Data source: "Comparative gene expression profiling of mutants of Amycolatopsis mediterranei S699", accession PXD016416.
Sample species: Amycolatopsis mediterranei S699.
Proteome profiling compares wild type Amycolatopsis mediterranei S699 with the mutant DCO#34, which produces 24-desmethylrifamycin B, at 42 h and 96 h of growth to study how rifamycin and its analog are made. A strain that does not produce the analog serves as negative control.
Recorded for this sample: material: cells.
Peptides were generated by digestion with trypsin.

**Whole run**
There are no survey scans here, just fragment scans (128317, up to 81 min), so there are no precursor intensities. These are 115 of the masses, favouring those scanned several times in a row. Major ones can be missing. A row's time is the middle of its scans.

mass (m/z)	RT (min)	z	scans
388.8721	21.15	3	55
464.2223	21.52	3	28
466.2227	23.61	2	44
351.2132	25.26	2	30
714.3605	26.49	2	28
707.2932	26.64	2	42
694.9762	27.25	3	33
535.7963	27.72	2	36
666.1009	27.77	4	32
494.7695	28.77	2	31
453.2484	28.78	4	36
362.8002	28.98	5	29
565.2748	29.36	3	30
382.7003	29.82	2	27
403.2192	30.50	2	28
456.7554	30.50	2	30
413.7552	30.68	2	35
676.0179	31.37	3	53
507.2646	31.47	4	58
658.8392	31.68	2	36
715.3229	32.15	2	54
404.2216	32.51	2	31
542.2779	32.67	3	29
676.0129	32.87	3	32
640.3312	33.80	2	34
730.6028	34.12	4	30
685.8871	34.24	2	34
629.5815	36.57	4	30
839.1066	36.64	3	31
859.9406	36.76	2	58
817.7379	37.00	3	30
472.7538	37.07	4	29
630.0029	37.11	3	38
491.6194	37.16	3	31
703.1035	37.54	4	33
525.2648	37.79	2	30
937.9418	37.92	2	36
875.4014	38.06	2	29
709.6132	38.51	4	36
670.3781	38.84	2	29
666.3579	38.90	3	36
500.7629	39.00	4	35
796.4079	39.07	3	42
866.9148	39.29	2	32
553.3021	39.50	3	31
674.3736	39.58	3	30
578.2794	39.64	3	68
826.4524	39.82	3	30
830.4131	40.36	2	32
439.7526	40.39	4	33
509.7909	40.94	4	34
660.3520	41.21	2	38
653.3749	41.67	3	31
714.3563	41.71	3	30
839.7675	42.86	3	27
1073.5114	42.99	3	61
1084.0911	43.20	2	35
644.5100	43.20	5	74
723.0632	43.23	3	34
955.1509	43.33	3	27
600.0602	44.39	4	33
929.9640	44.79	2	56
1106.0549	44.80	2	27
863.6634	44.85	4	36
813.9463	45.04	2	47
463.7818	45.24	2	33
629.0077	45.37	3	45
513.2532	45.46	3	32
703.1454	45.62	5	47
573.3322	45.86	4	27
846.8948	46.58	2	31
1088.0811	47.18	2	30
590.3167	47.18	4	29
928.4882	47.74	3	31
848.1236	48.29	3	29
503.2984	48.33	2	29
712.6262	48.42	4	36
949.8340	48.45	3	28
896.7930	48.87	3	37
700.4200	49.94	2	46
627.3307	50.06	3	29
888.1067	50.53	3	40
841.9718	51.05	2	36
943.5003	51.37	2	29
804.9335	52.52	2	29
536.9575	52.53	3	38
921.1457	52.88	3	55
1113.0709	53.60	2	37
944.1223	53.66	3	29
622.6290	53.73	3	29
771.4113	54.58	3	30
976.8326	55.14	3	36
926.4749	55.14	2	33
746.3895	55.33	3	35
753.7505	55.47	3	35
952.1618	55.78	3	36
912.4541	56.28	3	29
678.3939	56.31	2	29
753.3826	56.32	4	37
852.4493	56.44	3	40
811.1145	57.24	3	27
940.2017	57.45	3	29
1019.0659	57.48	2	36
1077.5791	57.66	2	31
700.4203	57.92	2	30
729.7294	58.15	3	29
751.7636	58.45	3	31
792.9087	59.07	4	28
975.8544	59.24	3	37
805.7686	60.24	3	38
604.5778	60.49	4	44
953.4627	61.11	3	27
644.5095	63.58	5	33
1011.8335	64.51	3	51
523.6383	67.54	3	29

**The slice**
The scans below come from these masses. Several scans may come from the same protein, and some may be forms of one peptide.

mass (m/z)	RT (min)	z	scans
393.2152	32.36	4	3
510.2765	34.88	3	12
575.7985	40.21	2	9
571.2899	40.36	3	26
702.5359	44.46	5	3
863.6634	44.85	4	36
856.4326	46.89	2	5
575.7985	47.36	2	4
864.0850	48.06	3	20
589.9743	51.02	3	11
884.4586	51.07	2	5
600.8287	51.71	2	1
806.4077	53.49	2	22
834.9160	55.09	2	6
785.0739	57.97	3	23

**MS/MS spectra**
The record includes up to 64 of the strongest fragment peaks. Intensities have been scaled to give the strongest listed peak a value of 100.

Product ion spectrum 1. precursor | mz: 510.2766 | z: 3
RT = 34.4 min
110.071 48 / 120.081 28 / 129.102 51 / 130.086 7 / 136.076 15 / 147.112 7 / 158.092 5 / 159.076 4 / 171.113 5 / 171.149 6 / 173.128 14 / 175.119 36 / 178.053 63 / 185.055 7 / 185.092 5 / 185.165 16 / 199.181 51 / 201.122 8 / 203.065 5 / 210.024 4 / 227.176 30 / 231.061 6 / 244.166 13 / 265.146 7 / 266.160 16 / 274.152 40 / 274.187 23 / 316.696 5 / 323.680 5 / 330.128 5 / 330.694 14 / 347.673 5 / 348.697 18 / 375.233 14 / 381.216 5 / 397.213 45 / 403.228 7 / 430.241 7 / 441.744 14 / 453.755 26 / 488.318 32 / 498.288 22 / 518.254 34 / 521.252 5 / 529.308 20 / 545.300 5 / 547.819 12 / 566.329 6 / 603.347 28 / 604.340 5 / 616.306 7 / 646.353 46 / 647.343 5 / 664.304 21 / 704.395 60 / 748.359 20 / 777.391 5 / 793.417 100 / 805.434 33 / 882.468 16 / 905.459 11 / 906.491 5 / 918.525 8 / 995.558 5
Fragment matches: 175.119 -> y1 +R; 375.233 -> y3 +SL; 488.318 -> y4 +L; 603.347 -> y5 +D; 704.395 -> y6 +T; 805.434 -> y7 +T; 403.228 -> y7²⁺; 918.525 -> y8 +L; 266.160 -> b2 +HK; 521.252 -> b9²⁺; 158.092 -> y1-NH3; 110.071 -> Imm-H
Matches: {"HKPTM[+15.9949]LTTDLSLR": "99%"}
Protein: Catalase-peroxidase (katG, A0A9R0NXZ1)

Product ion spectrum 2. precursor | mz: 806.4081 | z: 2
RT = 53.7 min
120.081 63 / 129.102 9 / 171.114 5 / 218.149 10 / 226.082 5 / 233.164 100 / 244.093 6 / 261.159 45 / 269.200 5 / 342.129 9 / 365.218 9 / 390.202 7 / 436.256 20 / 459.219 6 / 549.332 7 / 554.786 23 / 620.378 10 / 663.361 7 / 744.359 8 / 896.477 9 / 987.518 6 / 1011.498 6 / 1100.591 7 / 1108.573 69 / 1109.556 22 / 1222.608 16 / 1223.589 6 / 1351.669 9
Fragment matches: 218.149 -> y2 +AK; 365.218 -> y3 +F; 436.256 -> y4 +A; 549.332 -> y5 +L; 620.378 -> y6 +A; 896.477 -> y8 +EF; 1011.498 -> y9 +D; 1108.573 -> y10 +P; 554.786 -> y10²⁺; 1222.608 -> y11 +N; 1351.669 -> y12 +E; 261.159 -> b2 +FL; 390.202 -> b3 +E; 129.102 -> y1-H2O; 233.164 -> a2; 226.082 -> int. EN-H2O; 244.093 -> int. EN; 342.129 -> int. PDE; 120.081 -> Imm-F
Matches: {"FLENPDEFALAFAK": "99%"}
Protein: Catalase-peroxidase (katG, A0A9R0NXZ1)

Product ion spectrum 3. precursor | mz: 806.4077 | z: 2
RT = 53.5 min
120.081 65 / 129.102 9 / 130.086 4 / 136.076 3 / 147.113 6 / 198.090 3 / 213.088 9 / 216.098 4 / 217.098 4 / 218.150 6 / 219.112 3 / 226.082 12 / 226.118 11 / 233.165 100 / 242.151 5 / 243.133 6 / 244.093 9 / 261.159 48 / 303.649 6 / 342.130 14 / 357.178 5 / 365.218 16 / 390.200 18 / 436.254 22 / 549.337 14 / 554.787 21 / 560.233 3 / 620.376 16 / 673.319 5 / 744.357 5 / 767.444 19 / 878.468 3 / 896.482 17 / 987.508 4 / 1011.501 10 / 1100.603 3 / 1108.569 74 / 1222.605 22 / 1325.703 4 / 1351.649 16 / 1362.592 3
The same precursor as scan 2 and at about the same time. Recurring here: that scan's y4, y5, y6, y8, y10, y10²⁺, y11 and y12.
Fragment matches: 147.113 -> y1 +K; 218.150 -> y2 +A; 365.218 -> y3 +F; 436.254 -> y4 +A; 549.337 -> y5 +L; 620.376 -> y6 +A; 767.444 -> y7 +F; 896.482 -> y8 +E; 1108.569 -> y10 +PD; 554.787 -> y10²⁺; 1222.605 -> y11 +N; 1351.649 -> y12 +E; 261.159 -> b2 +FL; 390.200 -> b3 +E; 129.102 -> y1-H2O; 130.086 -> y1-NH3; 878.468 -> y8-H2O; 233.165 -> a2; 213.088 -> int. PD; 216.098 -> int. EN-CO; 219.112 -> int. FA; 226.082 -> int. EN-H2O; 243.133 -> int. LE; 244.093 -> int. EN; 342.130 -> int. PDE; 357.178 -> int. LEN; 560.233 -> int. PDEFA; 673.319 -> int. PDEFAL; 120.081 -> Imm-F
Matches: {"FLENPDEFALAFAK": "99%"}
Protein: Catalase-peroxidase (katG, A0A9R0NXZ1)

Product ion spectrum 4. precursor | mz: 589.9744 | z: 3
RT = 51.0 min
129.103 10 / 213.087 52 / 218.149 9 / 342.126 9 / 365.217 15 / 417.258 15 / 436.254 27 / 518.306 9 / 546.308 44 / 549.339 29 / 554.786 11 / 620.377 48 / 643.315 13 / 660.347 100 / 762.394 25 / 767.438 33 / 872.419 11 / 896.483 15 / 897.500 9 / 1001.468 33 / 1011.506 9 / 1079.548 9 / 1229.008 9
Compared with scan 2, the neutral mass is about 156.10 Da heavier. The peaks in common include scan 2's y2, y3, y4, y5, y6, y8, y9 and y10²⁺. Moved by the same mass: scan 2's b2 to 417.258 (b3 here), b3 to 546.308 (b4 here).
Fragment matches: 218.149 -> y2 +AK; 365.217 -> y3 +F; 436.254 -> y4 +A; 549.339 -> y5 +L; 620.377 -> y6 +A; 767.438 -> y7 +F; 896.483 -> y8 +E; 1011.506 -> y9 +D; 554.786 -> y10²⁺ +P; 417.258 -> b3 +RFL; 546.308 -> b4 +E; 660.347 -> b5 +N; 872.419 -> b7 +PD; 1001.468 -> b8 +E; 129.103 -> y1-H2O; 643.315 -> b5-NH3; 518.306 -> a4; 213.087 -> int. PD; 342.126 -> int. PDE
Matches: {"RFLENPDEFALAFAK": "99%"}
Protein: Catalase-peroxidase (katG, A0A9R0NXZ1)

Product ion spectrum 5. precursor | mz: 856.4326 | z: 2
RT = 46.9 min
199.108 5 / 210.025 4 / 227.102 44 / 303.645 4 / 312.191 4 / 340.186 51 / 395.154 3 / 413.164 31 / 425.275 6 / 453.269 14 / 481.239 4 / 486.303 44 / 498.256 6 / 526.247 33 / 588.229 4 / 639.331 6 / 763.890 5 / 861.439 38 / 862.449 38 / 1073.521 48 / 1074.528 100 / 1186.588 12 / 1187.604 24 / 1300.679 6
Fragment matches: 486.303 -> y4; 861.439 -> y7 +PYD; 1073.521 -> y9 +PD; 1186.588 -> y10 +I; 413.164 -> b4; 526.247 -> b5 +I; 639.331 -> b6 +I; 395.154 -> b4-H2O; 498.256 -> a5; 199.108 -> int. PE-CO; 227.102 -> int. PE; 340.186 -> int. PEI; 453.269 -> int. PEII; 588.229 -> int. PDPYD; 862.449 -> y7 isotope
Matches: {"DAPEIIPDPYDPNKK": "90%"}
Protein: Catalase-peroxidase (katG, A0A9R0NXZ1)

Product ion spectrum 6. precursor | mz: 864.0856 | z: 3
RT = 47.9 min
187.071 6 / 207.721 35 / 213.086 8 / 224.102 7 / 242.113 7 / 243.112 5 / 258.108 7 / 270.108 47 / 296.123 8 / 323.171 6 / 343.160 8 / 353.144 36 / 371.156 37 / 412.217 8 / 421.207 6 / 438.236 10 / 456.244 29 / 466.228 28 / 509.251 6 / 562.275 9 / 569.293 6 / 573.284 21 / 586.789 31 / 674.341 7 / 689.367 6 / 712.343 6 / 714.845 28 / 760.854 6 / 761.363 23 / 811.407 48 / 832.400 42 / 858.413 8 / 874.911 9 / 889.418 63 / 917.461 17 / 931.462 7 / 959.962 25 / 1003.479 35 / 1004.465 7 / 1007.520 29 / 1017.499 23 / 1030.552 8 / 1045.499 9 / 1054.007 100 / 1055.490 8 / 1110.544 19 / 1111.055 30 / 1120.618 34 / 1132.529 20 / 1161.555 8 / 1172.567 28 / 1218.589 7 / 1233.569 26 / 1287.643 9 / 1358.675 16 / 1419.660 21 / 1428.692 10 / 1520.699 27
Fragment matches: 562.275 -> y4; 889.418 -> y7 +PTE; 1017.499 -> y8 +K; 509.251 -> y8²⁺; 1132.529 -> y9 +D; 1233.569 -> y10 +T; 1419.660 -> y11 +W; 1520.699 -> y12 +T; 760.854 -> y12²⁺; 874.911 -> y14²⁺ +EV; 931.462 -> y15²⁺ +L; 959.962 -> y16²⁺ +G; 1003.479 -> y17²⁺ +S; 1054.007 -> y18²⁺ +T; 1110.544 -> y19²⁺ +I; 1218.589 -> y21²⁺ +DT; 270.108 -> b3 +GPD; 371.156 -> b4 +T; 1045.499 -> y18-NH3²⁺; 353.144 -> b4-H2O; 466.228 -> b5-H2O; 242.113 -> a3; 343.160 -> a4; 858.413 -> p-NH3³⁺; 213.086 -> int. PD; 456.244 -> int. KPTE; 1111.055 -> y19²⁺ isotope
Matches: {"GPDTITSGLEVTWTDKPTEWSNR": "99%"}
Protein: Catalase-peroxidase (katG, A0A9R0NXZ1)
Likely co-fragmented peptide: GAELAEQLDLTGLDQR, 2+, precursor 864.94. Ions: 258.108 -> b3; 917.461 -> y8; 1030.552 -> y9; 1287.643 -> y11; 1358.675 -> y12

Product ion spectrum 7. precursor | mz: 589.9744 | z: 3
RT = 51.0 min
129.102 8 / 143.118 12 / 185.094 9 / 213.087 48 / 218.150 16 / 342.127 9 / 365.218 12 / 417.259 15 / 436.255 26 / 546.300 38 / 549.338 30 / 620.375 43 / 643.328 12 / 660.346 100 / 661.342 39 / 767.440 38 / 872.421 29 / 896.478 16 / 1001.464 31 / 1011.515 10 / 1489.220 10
The same precursor as scan 4 and at about the same time. Shared peaks include scan 4's y2, y3, y4, y5, y6, y7, y8 and y9.
Fragment matches: 218.150 -> y2 +AK; 365.218 -> y3 +F; 436.255 -> y4 +A; 549.338 -> y5 +L; 620.375 -> y6 +A; 767.440 -> y7 +F; 896.478 -> y8 +E; 1011.515 -> y9 +D; 417.259 -> b3 +RFL; 546.300 -> b4 +E; 660.346 -> b5 +N; 872.421 -> b7 +PD; 1001.464 -> b8 +E; 129.102 -> y1-H2O; 643.328 -> b5-NH3; 213.087 -> int. PD; 342.127 -> int. PDE
Matches: {"RFLENPDEFALAFAK": "99%"}
Protein: Catalase-peroxidase (katG, A0A9R0NXZ1)

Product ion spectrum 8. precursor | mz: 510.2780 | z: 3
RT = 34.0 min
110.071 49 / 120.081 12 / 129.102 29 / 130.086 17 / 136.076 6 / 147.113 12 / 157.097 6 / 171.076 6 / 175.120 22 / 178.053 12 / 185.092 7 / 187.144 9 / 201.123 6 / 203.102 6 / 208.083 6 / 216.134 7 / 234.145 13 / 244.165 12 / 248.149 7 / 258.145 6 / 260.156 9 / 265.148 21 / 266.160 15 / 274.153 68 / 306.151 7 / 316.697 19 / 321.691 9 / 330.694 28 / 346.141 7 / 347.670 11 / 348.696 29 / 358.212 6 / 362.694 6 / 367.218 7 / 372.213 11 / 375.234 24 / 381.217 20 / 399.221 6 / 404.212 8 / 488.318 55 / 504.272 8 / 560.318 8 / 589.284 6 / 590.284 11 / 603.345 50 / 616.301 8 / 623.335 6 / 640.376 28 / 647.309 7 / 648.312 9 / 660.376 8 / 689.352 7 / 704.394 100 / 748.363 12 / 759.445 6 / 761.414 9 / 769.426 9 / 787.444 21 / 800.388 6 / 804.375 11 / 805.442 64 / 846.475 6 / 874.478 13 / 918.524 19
Same precursor as scan 1 and at about the same time. Shared peaks include scan 1's b2, y1, y3, y4, y5, y6, y7 and y8.
Fragment matches: 175.120 -> y1 +R; 375.234 -> y3 +SL; 488.318 -> y4 +L; 603.345 -> y5 +D; 704.394 -> y6 +T; 805.442 -> y7 +T; 918.524 -> y8 +L; 266.160 -> b2 +HK; 306.151 -> b5²⁺ +PTM[+15.9949]; 362.694 -> b6²⁺ +L; 358.212 -> y3-NH3; 248.149 -> b2-H2O; 404.212 -> b7-H2O²⁺; 504.272 -> p-H2O³⁺; 185.092 -> int. TT-H2O; 201.123 -> int. LS; 203.102 -> int. TT; 346.141 -> int. PTM[+15.9949]; 110.071 -> Imm-H
Matches: {"HKPTM[+15.9949]LTTDLSLR": "99%"}
Protein: Catalase-peroxidase (katG, A0A9R0NXZ1)
Likely co-fragmented peptide: RLQIEFSK, 2+, precursor 510.80. Ions: 147.113 -> y1; 234.145 -> y2; 623.335 -> y5; 640.376 -> b5; 787.444 -> b6; 874.478 -> b7

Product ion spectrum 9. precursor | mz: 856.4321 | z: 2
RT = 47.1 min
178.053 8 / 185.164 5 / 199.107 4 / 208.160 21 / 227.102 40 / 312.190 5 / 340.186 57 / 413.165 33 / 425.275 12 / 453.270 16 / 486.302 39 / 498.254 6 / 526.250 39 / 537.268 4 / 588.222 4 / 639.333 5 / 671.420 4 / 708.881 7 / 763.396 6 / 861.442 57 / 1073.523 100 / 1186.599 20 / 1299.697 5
The same precursor as scan 5 and at about the same time. Shared peaks include scan 5's b4, b5, b6, y4, y7, y9 and y10.
Fragment matches: 486.302 -> y4; 861.442 -> y7 +PYD; 1073.523 -> y9 +PD; 537.268 -> y9²⁺; 1186.599 -> y10 +I; 1299.697 -> y11 +I; 763.396 -> y13²⁺ +PE; 413.165 -> b4; 526.250 -> b5 +I; 639.333 -> b6 +I; 498.254 -> a5; 199.107 -> int. PE-CO; 227.102 -> int. PE; 340.186 -> int. PEI; 453.270 -> int. PEII
Matches: {"DAPEIIPDPYDPNKK": "90%"}
Protein: Catalase-peroxidase (katG, A0A9R0NXZ1)

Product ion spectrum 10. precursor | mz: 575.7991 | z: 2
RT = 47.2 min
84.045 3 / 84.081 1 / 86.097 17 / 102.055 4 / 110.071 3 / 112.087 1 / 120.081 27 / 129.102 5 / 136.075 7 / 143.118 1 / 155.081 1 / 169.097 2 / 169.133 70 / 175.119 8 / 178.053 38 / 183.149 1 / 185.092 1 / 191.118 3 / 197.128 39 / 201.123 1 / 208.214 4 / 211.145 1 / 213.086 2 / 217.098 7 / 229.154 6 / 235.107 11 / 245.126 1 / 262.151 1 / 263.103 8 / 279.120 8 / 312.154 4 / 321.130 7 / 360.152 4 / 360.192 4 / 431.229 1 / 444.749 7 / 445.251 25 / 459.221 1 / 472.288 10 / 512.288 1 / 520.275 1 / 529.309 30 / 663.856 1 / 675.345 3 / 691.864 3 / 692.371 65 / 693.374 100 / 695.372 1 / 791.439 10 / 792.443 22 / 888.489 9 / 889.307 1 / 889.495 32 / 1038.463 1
Fragment matches: 175.119 -> y1 +R; 262.151 -> y2 +S; 472.288 -> y4 +PI; 529.309 -> y5 +G; 692.371 -> y6 +Y; 791.439 -> y7 +V; 888.489 -> y8 +P; 444.749 -> y8²⁺; 263.103 -> b2 +FD; 360.152 -> b3 +P; 459.221 -> b4 +V; 245.126 -> y2-NH3; 512.288 -> y5-NH3; 675.345 -> y6-NH3; 235.107 -> a2; 431.229 -> a4; 312.154 -> int. DPV; 360.192 -> int. PVY; 86.097 -> Imm-L/I; 112.087 -> Imm-R-NH3; 120.081 -> Imm-F; 136.075 -> Imm-Y
Matches: {"FDPVYGPISR": "99%"}
Protein: Catalase-peroxidase (katG, A0A9R0NXZ1)

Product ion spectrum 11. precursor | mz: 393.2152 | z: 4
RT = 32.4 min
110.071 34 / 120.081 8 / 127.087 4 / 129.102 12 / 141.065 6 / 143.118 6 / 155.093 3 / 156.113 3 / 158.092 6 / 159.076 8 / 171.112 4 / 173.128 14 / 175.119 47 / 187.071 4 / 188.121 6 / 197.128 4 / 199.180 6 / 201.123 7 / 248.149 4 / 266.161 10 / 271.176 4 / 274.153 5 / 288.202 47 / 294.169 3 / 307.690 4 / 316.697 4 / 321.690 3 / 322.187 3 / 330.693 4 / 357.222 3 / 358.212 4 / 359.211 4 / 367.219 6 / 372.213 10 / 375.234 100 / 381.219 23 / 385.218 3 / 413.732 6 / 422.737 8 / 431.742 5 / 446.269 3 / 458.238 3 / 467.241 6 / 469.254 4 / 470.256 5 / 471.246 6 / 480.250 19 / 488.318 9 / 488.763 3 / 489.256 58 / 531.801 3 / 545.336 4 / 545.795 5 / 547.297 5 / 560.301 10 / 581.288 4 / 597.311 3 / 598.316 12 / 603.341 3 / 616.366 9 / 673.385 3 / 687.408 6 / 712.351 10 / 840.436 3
Fragment matches: 175.119 -> y1 +R; 288.202 -> y2 +L; 375.234 -> y3 +S; 188.121 -> y3²⁺; 488.318 -> y4 +L; 330.693 -> y5²⁺ +D[+57.0215]; 431.742 -> y7²⁺ +TT; 266.161 -> b2 +HK; 598.316 -> b10²⁺; 158.092 -> y1-NH3; 271.176 -> y2-NH3; 357.222 -> y3-H2O; 358.212 -> y3-NH3; 422.737 -> y7-H2O²⁺; 248.149 -> b2-H2O; 173.128 -> int. LS-CO; 201.123 -> int. LS; 110.071 -> Imm-H
Matches: {"HKPTMLTTD[+57.0215]LSLR": "45%", "HKPTM[+57.0215]LTTDLSLR": "15%", "[+57.0215]-HKPTMLTTDLSLR": "5%"}
Protein: Catalase-peroxidase (katG, A0A9R0NXZ1), if the peptide is right

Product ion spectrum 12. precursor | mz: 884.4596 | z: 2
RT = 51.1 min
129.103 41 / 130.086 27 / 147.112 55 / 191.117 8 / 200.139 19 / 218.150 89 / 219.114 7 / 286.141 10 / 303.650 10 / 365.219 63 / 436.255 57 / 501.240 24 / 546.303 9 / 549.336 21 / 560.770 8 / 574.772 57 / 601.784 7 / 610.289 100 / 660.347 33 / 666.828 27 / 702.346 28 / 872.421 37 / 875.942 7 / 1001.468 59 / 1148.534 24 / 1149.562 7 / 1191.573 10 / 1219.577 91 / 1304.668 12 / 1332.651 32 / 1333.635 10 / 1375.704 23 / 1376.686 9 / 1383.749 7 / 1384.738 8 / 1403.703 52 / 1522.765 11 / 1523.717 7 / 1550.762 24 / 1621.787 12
Same neutral mass as scan 4, in a different charge state and at about the same time. Recurring here: scan 4's b4, b5, b7, b8, y2, y3, y4 and y5.
Fragment matches: 147.112 -> y1 +K; 218.150 -> y2 +A; 365.219 -> y3 +F; 436.255 -> y4 +A; 549.336 -> y5 +L; 546.303 -> b4; 660.347 -> b5 +N; 872.421 -> b7 +PD; 1001.468 -> b8 +E; 501.240 -> b8²⁺; 1148.534 -> b9 +F; 574.772 -> b9²⁺; 1219.577 -> b10 +A; 610.289 -> b10²⁺; 1332.651 -> b11 +L; 666.828 -> b11²⁺; 1403.703 -> b12 +A; 702.346 -> b12²⁺; 1550.762 -> b13 +F; 1621.787 -> b14 +A; 129.103 -> y1-H2O; 130.086 -> y1-NH3; 200.139 -> y2-H2O; 1333.635 -> y12-H2O; 601.784 -> b10-NH3²⁺; 1191.573 -> a10; 1304.668 -> a11; 1375.704 -> a12; 1522.765 -> a13; 875.942 -> p-NH3²⁺; 191.117 -> int. FA-CO; 219.114 -> int. FA
Matches: {"RFLENPDEFALAFAK": "99%"}
Protein: Catalase-peroxidase (katG, A0A9R0NXZ1)

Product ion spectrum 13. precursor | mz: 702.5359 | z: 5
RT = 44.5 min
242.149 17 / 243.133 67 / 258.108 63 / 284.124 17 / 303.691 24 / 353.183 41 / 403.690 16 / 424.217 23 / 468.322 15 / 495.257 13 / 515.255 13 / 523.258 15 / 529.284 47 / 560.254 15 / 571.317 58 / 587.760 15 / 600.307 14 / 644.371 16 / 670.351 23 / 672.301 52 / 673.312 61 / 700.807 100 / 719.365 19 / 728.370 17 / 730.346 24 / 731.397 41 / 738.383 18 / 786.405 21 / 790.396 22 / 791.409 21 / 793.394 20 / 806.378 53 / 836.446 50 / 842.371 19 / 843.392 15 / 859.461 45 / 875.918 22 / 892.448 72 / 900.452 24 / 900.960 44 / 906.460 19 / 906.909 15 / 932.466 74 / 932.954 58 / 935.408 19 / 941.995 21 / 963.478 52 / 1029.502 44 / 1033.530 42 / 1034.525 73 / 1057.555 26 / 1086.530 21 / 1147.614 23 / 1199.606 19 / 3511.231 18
Fragment matches: 786.405 -> y8; 1029.502 -> y10 +GW; 515.255 -> y10²⁺; 1199.606 -> y12 +GL; 600.307 -> y12²⁺; 523.258 -> b6; 587.760 -> b12²⁺; 700.807 -> b14²⁺ +PE; 842.371 -> b17²⁺ +PEG; 932.954 -> y19-H2O²⁺
Matches: {"THGAGVADDH[+57.0215]VGPEPEGANLEAQGLGWLSTHGSGK": "15%", "THGAGVADD[+57.0215]HVGPEPEGANLEAQGLGWLSTHGSGK": "10%", "THGAGVAD[+57.0215]DHVGPEPEGANLEAQGLGWLSTHGSGK": "10%"}
Protein: Catalase-peroxidase (katG, A0A9R0NXZ1), if the peptide is right

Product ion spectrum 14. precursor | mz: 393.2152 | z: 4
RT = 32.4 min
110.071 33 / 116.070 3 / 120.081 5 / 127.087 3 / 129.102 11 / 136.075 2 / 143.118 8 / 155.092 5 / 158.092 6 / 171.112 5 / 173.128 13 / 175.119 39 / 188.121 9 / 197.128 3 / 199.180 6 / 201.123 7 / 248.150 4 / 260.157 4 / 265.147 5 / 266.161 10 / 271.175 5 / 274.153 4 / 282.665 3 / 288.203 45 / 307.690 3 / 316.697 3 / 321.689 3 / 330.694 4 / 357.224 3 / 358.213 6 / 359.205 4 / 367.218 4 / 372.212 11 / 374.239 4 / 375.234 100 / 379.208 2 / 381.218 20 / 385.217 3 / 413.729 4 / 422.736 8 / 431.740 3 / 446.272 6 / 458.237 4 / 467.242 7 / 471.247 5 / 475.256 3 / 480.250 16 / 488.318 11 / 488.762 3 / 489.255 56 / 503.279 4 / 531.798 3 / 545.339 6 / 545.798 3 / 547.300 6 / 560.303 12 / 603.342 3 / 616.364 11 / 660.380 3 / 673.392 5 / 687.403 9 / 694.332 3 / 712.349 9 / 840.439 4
Fragment matches: 175.119 -> y1 +R; 288.203 -> y2 +L; 375.234 -> y3 +S; 188.121 -> y3²⁺; 488.318 -> y4 +L; 266.161 -> b2 +HK; 158.092 -> y1-NH3; 271.175 -> y2-NH3; 357.224 -> y3-H2O; 248.150 -> b2-H2O; 173.128 -> int. LS-CO; 201.123 -> int. LS; 110.071 -> Imm-H
Matches: {"HKPTMLTTD[+57.0215]LSLR": "25%", "HKPTM[+57.0215]LTTDLSLR": "25%", "[+57.0215]-HKPTMLTTDLSLR": "15%"}
Protein: Catalase-peroxidase (katG, A0A9R0NXZ1), if the peptide is right

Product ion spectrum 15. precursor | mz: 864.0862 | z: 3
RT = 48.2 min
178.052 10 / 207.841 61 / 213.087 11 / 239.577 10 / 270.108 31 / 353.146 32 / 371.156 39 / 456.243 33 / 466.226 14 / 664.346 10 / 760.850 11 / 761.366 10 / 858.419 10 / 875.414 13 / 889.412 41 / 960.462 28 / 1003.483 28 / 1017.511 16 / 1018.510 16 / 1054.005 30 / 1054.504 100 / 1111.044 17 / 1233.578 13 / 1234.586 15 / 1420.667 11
Same precursor as scan 6 and at about the same time. Shared peaks include that scan's b3, b4, y7, y8, y10, y12²⁺, y17²⁺ and y18²⁺.
Fragment matches: 889.412 -> y7; 1017.511 -> y8 +K; 1233.578 -> y10 +TD; 760.850 -> y12²⁺ +TW; 1003.483 -> y17²⁺; 1054.005 -> y18²⁺ +T; 270.108 -> b3 +GPD; 371.156 -> b4 +T; 353.146 -> b4-H2O; 466.226 -> b5-H2O; 213.087 -> int. PD; 456.243 -> int. KPTE; 1018.510 -> y8 isotope; 1234.586 -> y10 isotope
Matches: {"GPDTITSGLEVTWTDKPTEWSNR": "90%"}
Protein: Catalase-peroxidase (katG, A0A9R0NXZ1)

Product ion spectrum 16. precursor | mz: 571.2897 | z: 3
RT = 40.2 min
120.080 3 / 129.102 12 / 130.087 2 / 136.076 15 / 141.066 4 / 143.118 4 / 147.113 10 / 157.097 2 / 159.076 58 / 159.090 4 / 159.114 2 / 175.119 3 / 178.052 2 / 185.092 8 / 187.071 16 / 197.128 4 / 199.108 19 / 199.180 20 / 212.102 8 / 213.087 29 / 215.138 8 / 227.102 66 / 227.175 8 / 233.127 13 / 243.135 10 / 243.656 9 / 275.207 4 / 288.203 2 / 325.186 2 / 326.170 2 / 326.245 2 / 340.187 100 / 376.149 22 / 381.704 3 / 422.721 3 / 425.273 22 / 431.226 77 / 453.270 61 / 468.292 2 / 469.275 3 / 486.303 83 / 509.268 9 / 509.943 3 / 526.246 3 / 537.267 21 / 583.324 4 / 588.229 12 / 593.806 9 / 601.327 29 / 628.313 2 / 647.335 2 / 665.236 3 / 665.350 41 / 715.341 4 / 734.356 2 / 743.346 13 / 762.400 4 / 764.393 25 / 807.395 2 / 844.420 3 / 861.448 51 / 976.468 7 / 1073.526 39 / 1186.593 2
The same neutral mass as scan 9, in a different charge state, but 7 min earlier. Recurring here: scan 9's b5, y4, y7, y9, y9²⁺ and y10.
Fragment matches: 147.113 -> y1 +K; 275.207 -> y2 +K; 486.303 -> y4 +PN; 243.656 -> y4²⁺; 601.327 -> y5 +D; 764.393 -> y6 +Y; 861.448 -> y7 +P; 431.226 -> y7²⁺; 976.468 -> y8 +D; 1073.526 -> y9 +P; 537.267 -> y9²⁺; 1186.593 -> y10 +I; 593.806 -> y10²⁺; 509.268 -> y13³⁺ +PEI; 187.071 -> b2 +DA; 526.246 -> b5 +PEI; 129.102 -> y1-H2O; 130.087 -> y1-NH3; 468.292 -> y4-H2O; 469.275 -> y4-NH3; 583.324 -> y5-H2O; 844.420 -> y7-NH3; 159.076 -> a2; 185.092 -> int. PD-CO; 199.108 -> int. PE-CO; 199.180 -> int. II-CO; 212.102 -> int. PN; 213.087 -> int. PD; 215.138 -> int. EI-CO; 227.102 -> int. PE; 227.175 -> int. II; 243.135 -> int. EI; 326.170 -> int. IPD; 340.187 -> int. PEI; 376.149 -> int. DPY; 453.270 -> int. PEII; 588.229 -> int. PDPYD; 665.350 -> int. PEIIPD; 715.341 -> int. PYDPNK; 136.076 -> Imm-Y
Matches: {"DAPEIIPDPYDPNKK": "99%"}
Protein: Catalase-peroxidase (katG, A0A9R0NXZ1)

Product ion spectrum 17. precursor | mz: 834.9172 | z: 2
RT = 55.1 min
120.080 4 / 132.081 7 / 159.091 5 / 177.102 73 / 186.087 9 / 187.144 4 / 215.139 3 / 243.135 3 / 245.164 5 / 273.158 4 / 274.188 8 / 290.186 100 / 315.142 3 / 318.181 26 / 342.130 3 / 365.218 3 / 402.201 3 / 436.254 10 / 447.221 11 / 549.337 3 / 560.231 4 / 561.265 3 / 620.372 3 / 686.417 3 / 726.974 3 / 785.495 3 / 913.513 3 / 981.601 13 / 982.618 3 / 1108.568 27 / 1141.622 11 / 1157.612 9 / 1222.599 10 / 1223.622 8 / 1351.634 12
Relative to scan 2, this peptide measures about 57.02 Da heavier. The peaks in common include that scan's y3, y4, y5, y6, y10 and y11. Shifted by that mass: that scan's b2 to 318.181, b3 to 447.221.
Fragment matches: 365.218 -> y3 +FAK; 436.254 -> y4 +A; 549.337 -> y5 +L; 620.372 -> y6 +A; 1108.568 -> y10; 1222.599 -> y11 +N; 1351.634 -> y12 +E; 318.181 -> b2 +[+57.0215]-FL; 447.221 -> b3 +E; 561.265 -> b4 +N; 177.102 -> a1; 290.186 -> a2; 215.139 -> int. LE-CO; 243.135 -> int. LE; 342.130 -> int. PDE; 560.231 -> int. PDEFA; 120.080 -> Imm-F
Matches: {"[+57.0215]-FLENPDEFALAFAK": "70%"}
Protein: Catalase-peroxidase (katG, A0A9R0NXZ1), if the peptide is right

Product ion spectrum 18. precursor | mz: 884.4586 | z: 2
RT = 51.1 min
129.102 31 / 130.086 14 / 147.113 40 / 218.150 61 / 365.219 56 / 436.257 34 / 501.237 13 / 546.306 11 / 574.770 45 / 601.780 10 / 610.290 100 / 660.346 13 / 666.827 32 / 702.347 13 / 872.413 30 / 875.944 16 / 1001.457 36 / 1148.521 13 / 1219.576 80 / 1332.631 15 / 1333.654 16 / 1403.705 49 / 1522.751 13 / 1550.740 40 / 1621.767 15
Same neutral mass as scan 4, in a different charge state and at about the same time. Shared peaks include scan 4's b4, b5, b7, b8, y2, y3 and y4.
Fragment matches: 147.113 -> y1 +K; 218.150 -> y2 +A; 365.219 -> y3 +F; 436.257 -> y4 +A; 546.306 -> b4; 660.346 -> b5 +N; 872.413 -> b7 +PD; 1001.457 -> b8 +E; 501.237 -> b8²⁺; 1148.521 -> b9 +F; 574.770 -> b9²⁺; 1219.576 -> b10 +A; 610.290 -> b10²⁺; 666.827 -> b11²⁺ +L; 1403.705 -> b12 +A; 702.347 -> b12²⁺; 1550.740 -> b13 +F; 129.102 -> y1-H2O; 130.086 -> y1-NH3; 1333.654 -> y12-H2O; 601.780 -> b10-NH3²⁺; 875.944 -> p-NH3²⁺
Matches: {"RFLENPDEFALAFAK": "99%"}
Protein: Catalase-peroxidase (katG, A0A9R0NXZ1)

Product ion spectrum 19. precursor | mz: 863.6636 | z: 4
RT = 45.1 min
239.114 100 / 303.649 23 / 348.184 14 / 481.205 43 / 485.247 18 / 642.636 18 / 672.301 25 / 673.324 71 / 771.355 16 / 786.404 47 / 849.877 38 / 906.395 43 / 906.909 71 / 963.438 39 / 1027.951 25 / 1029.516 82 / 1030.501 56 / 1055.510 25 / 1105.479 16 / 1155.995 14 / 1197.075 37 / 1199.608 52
Fragment matches: 348.184 -> y4; 485.247 -> y5 +H; 673.324 -> y7 +ST; 786.404 -> y8 +L; 1029.516 -> y10 +GW; 1199.608 -> y12 +GL; 239.114 -> b2 +TH; 481.205 -> b10²⁺; 672.301 -> b14²⁺; 906.395 -> b19²⁺
Matches: {"THGAGVADDHVGPEPEGANLEAQGLGWLSTHGSGK": "90%"}
Protein: Catalase-peroxidase (katG, A0A9R0NXZ1)

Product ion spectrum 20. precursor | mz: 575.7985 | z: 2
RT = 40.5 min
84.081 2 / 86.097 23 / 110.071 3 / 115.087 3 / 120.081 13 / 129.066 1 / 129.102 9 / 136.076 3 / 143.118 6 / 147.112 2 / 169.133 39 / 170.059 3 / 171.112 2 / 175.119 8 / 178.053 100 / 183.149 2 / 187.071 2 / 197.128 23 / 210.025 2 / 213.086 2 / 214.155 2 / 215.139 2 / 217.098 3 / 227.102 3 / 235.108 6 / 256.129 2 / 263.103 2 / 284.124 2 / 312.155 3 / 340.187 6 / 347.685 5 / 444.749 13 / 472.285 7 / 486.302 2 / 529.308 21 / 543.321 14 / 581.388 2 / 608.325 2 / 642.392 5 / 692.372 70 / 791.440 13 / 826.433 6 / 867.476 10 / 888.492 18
Same precursor as scan 10, but 7 min earlier. Recurring here: that scan's b2, y1, y4, y5, y6, y7, y8 and y8²⁺.
Fragment matches: 175.119 -> y1 +R; 472.285 -> y4 +PIS; 529.308 -> y5 +G; 692.372 -> y6 +Y; 791.440 -> y7 +V; 888.492 -> y8 +P; 444.749 -> y8²⁺; 263.103 -> b2 +FD; 235.108 -> a2; 169.133 -> int. PV-CO; 197.128 -> int. PV; 213.086 -> int. DP; 312.155 -> int. DPV; 86.097 -> Imm-L/I; 120.081 -> Imm-F; 136.076 -> Imm-Y
Matches: {"FDPVYGPISR": "99%"}
Protein: Catalase-peroxidase (katG, A0A9R0NXZ1)

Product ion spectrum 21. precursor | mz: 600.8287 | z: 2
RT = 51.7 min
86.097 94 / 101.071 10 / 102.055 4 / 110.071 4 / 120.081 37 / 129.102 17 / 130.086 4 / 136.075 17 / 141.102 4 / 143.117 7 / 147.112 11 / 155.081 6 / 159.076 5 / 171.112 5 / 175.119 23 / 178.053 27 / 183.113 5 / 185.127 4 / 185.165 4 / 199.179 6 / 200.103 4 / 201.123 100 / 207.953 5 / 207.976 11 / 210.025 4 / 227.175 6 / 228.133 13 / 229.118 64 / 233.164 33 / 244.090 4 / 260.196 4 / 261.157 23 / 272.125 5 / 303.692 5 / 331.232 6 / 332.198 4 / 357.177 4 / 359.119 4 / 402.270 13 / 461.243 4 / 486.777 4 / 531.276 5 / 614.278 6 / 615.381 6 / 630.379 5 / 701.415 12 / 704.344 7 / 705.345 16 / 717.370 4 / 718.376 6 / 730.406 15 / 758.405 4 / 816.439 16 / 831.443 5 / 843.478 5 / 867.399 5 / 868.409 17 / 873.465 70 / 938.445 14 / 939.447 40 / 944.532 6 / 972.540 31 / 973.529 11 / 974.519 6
Fragment matches: 147.112 -> y1 +K; 260.196 -> y2 +L; 331.232 -> y3 +A; 402.270 -> y4 +A; 630.379 -> y6 +DI; 701.415 -> y7 +A; 816.439 -> y8 +D; 873.465 -> y9 +G; 972.540 -> y10 +V; 486.777 -> y10²⁺; 229.118 -> b2 +DL; 129.102 -> y1-H2O; 130.086 -> y1-NH3; 201.123 -> a2; 185.127 -> int. IA; 244.090 -> int. GDA; 272.125 -> int. VGD; 359.119 -> int. GDAD; 86.097 -> Imm-L/I
Matches: {"DLVGDADIAALK": "99%"}
Protein: Catalase-peroxidase (katG, A0A9R0NXZ1)

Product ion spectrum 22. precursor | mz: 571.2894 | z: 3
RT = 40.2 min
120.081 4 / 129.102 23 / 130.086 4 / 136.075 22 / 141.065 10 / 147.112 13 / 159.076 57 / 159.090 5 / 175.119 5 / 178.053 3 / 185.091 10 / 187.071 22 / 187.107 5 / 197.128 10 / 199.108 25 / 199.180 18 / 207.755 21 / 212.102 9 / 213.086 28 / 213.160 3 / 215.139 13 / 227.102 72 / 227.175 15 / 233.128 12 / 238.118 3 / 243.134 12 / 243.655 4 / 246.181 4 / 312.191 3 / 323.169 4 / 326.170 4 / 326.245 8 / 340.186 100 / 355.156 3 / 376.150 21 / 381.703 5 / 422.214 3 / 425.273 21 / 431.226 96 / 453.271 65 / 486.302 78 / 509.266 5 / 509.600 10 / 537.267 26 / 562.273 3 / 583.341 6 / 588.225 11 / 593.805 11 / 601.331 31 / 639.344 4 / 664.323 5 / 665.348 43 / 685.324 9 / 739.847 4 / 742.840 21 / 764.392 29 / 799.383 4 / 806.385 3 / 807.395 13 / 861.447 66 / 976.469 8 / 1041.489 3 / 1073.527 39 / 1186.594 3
Same precursor as scan 16 and at about the same time. Recurring here: that scan's y7, y7²⁺, y8, y9, y9²⁺, y10, y10²⁺ and y13³⁺.
Fragment matches: 147.112 -> y1 +K; 486.302 -> y4 +PNK; 243.655 -> y4²⁺; 601.331 -> y5 +D; 764.392 -> y6 +Y; 861.447 -> y7 +P; 431.226 -> y7²⁺; 976.469 -> y8 +D; 1073.527 -> y9 +P; 537.267 -> y9²⁺; 1186.594 -> y10 +I; 593.805 -> y10²⁺; 509.266 -> y13³⁺ +PEI; 187.071 -> b2 +DA; 639.344 -> b6; 129.102 -> y1-H2O; 130.086 -> y1-NH3; 422.214 -> y7-H2O²⁺; 159.076 -> a2; 185.091 -> int. PD-CO; 199.108 -> int. PE-CO; 199.180 -> int. II-CO; 212.102 -> int. PN; 213.086 -> int. PD; 215.139 -> int. EI-CO; 227.102 -> int. PE; 227.175 -> int. II; 243.134 -> int. EI; 326.170 -> int. IPD; 340.186 -> int. PEI; 376.150 -> int. DPY; 453.271 -> int. PEII; 588.225 -> int. PDPYD; 665.348 -> int. PEIIPD; 136.075 -> Imm-Y
Matches: {"DAPEIIPDPYDPNKK": "99%"}
Protein: Catalase-peroxidase (katG, A0A9R0NXZ1)

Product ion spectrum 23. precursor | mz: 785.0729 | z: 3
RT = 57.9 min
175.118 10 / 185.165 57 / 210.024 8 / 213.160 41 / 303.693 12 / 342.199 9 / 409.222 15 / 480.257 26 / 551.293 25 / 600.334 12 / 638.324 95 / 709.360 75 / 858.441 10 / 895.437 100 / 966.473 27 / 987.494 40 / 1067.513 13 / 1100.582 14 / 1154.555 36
Fragment matches: 175.118 -> y1 +R; 409.222 -> y3 +SF; 480.257 -> y4 +A; 551.293 -> y5 +A; 638.324 -> y6 +S; 709.360 -> y7 +A; 895.437 -> y8 +W; 966.473 -> y9 +A; 1067.513 -> y10 +T; 1154.555 -> y11 +S; 213.160 -> b2 +VL; 342.199 -> b3 +E; 858.441 -> b9; 987.494 -> b10 +E; 1100.582 -> b11 +L; 185.165 -> a2
Matches: {"VLESGLSTAELVSTAWASAASFR": "99%"}
Protein: Catalase-peroxidase (katG, A0A9R0NXZ1)

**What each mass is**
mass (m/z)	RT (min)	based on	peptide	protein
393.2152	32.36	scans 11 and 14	HKPTMLTTD[+57.0215]LSLR (only a guess)	katG, if the peptide is right
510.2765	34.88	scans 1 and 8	HKPTM[+15.9949]LTTDLSLR	katG
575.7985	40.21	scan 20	FDPVYGPISR	katG
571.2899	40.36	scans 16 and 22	DAPEIIPDPYDPNKK	katG
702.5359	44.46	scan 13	THGAGVADDH[+57.0215]VGPEPEGANLEAQGLGWLSTHGSGK (only a guess)	katG, if the peptide is right
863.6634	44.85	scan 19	THGAGVADDHVGPEPEGANLEAQGLGWLSTHGSGK	katG
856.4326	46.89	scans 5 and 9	DAPEIIPDPYDPNKK	katG
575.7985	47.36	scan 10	FDPVYGPISR	katG
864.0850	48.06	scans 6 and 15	GPDTITSGLEVTWTDKPTEWSNR	katG
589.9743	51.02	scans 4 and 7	RFLENPDEFALAFAK	katG
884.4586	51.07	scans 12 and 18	RFLENPDEFALAFAK	katG
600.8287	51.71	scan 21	DLVGDADIAALK	katG
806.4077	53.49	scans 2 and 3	FLENPDEFALAFAK	katG
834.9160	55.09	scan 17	[+57.0215]-FLENPDEFALAFAK (uncertain)	katG, if the peptide is right
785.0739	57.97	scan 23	VLESGLSTAELVSTAWASAASFR	katG

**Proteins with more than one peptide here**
- Scans 1, 2, 3, 4, 5, 6, 7, 8, 9, 10, 12, 15, 16, 18, 19, 20, 21, 22 and 23: 9 peptides of Catalase-peroxidase (katG, A0A9R0NXZ1). These scans cover residues 295-352, 378-430, 467-478 and 481-503 of its 757 residues. Scans 11, 13, 14 and 17 may belong here too.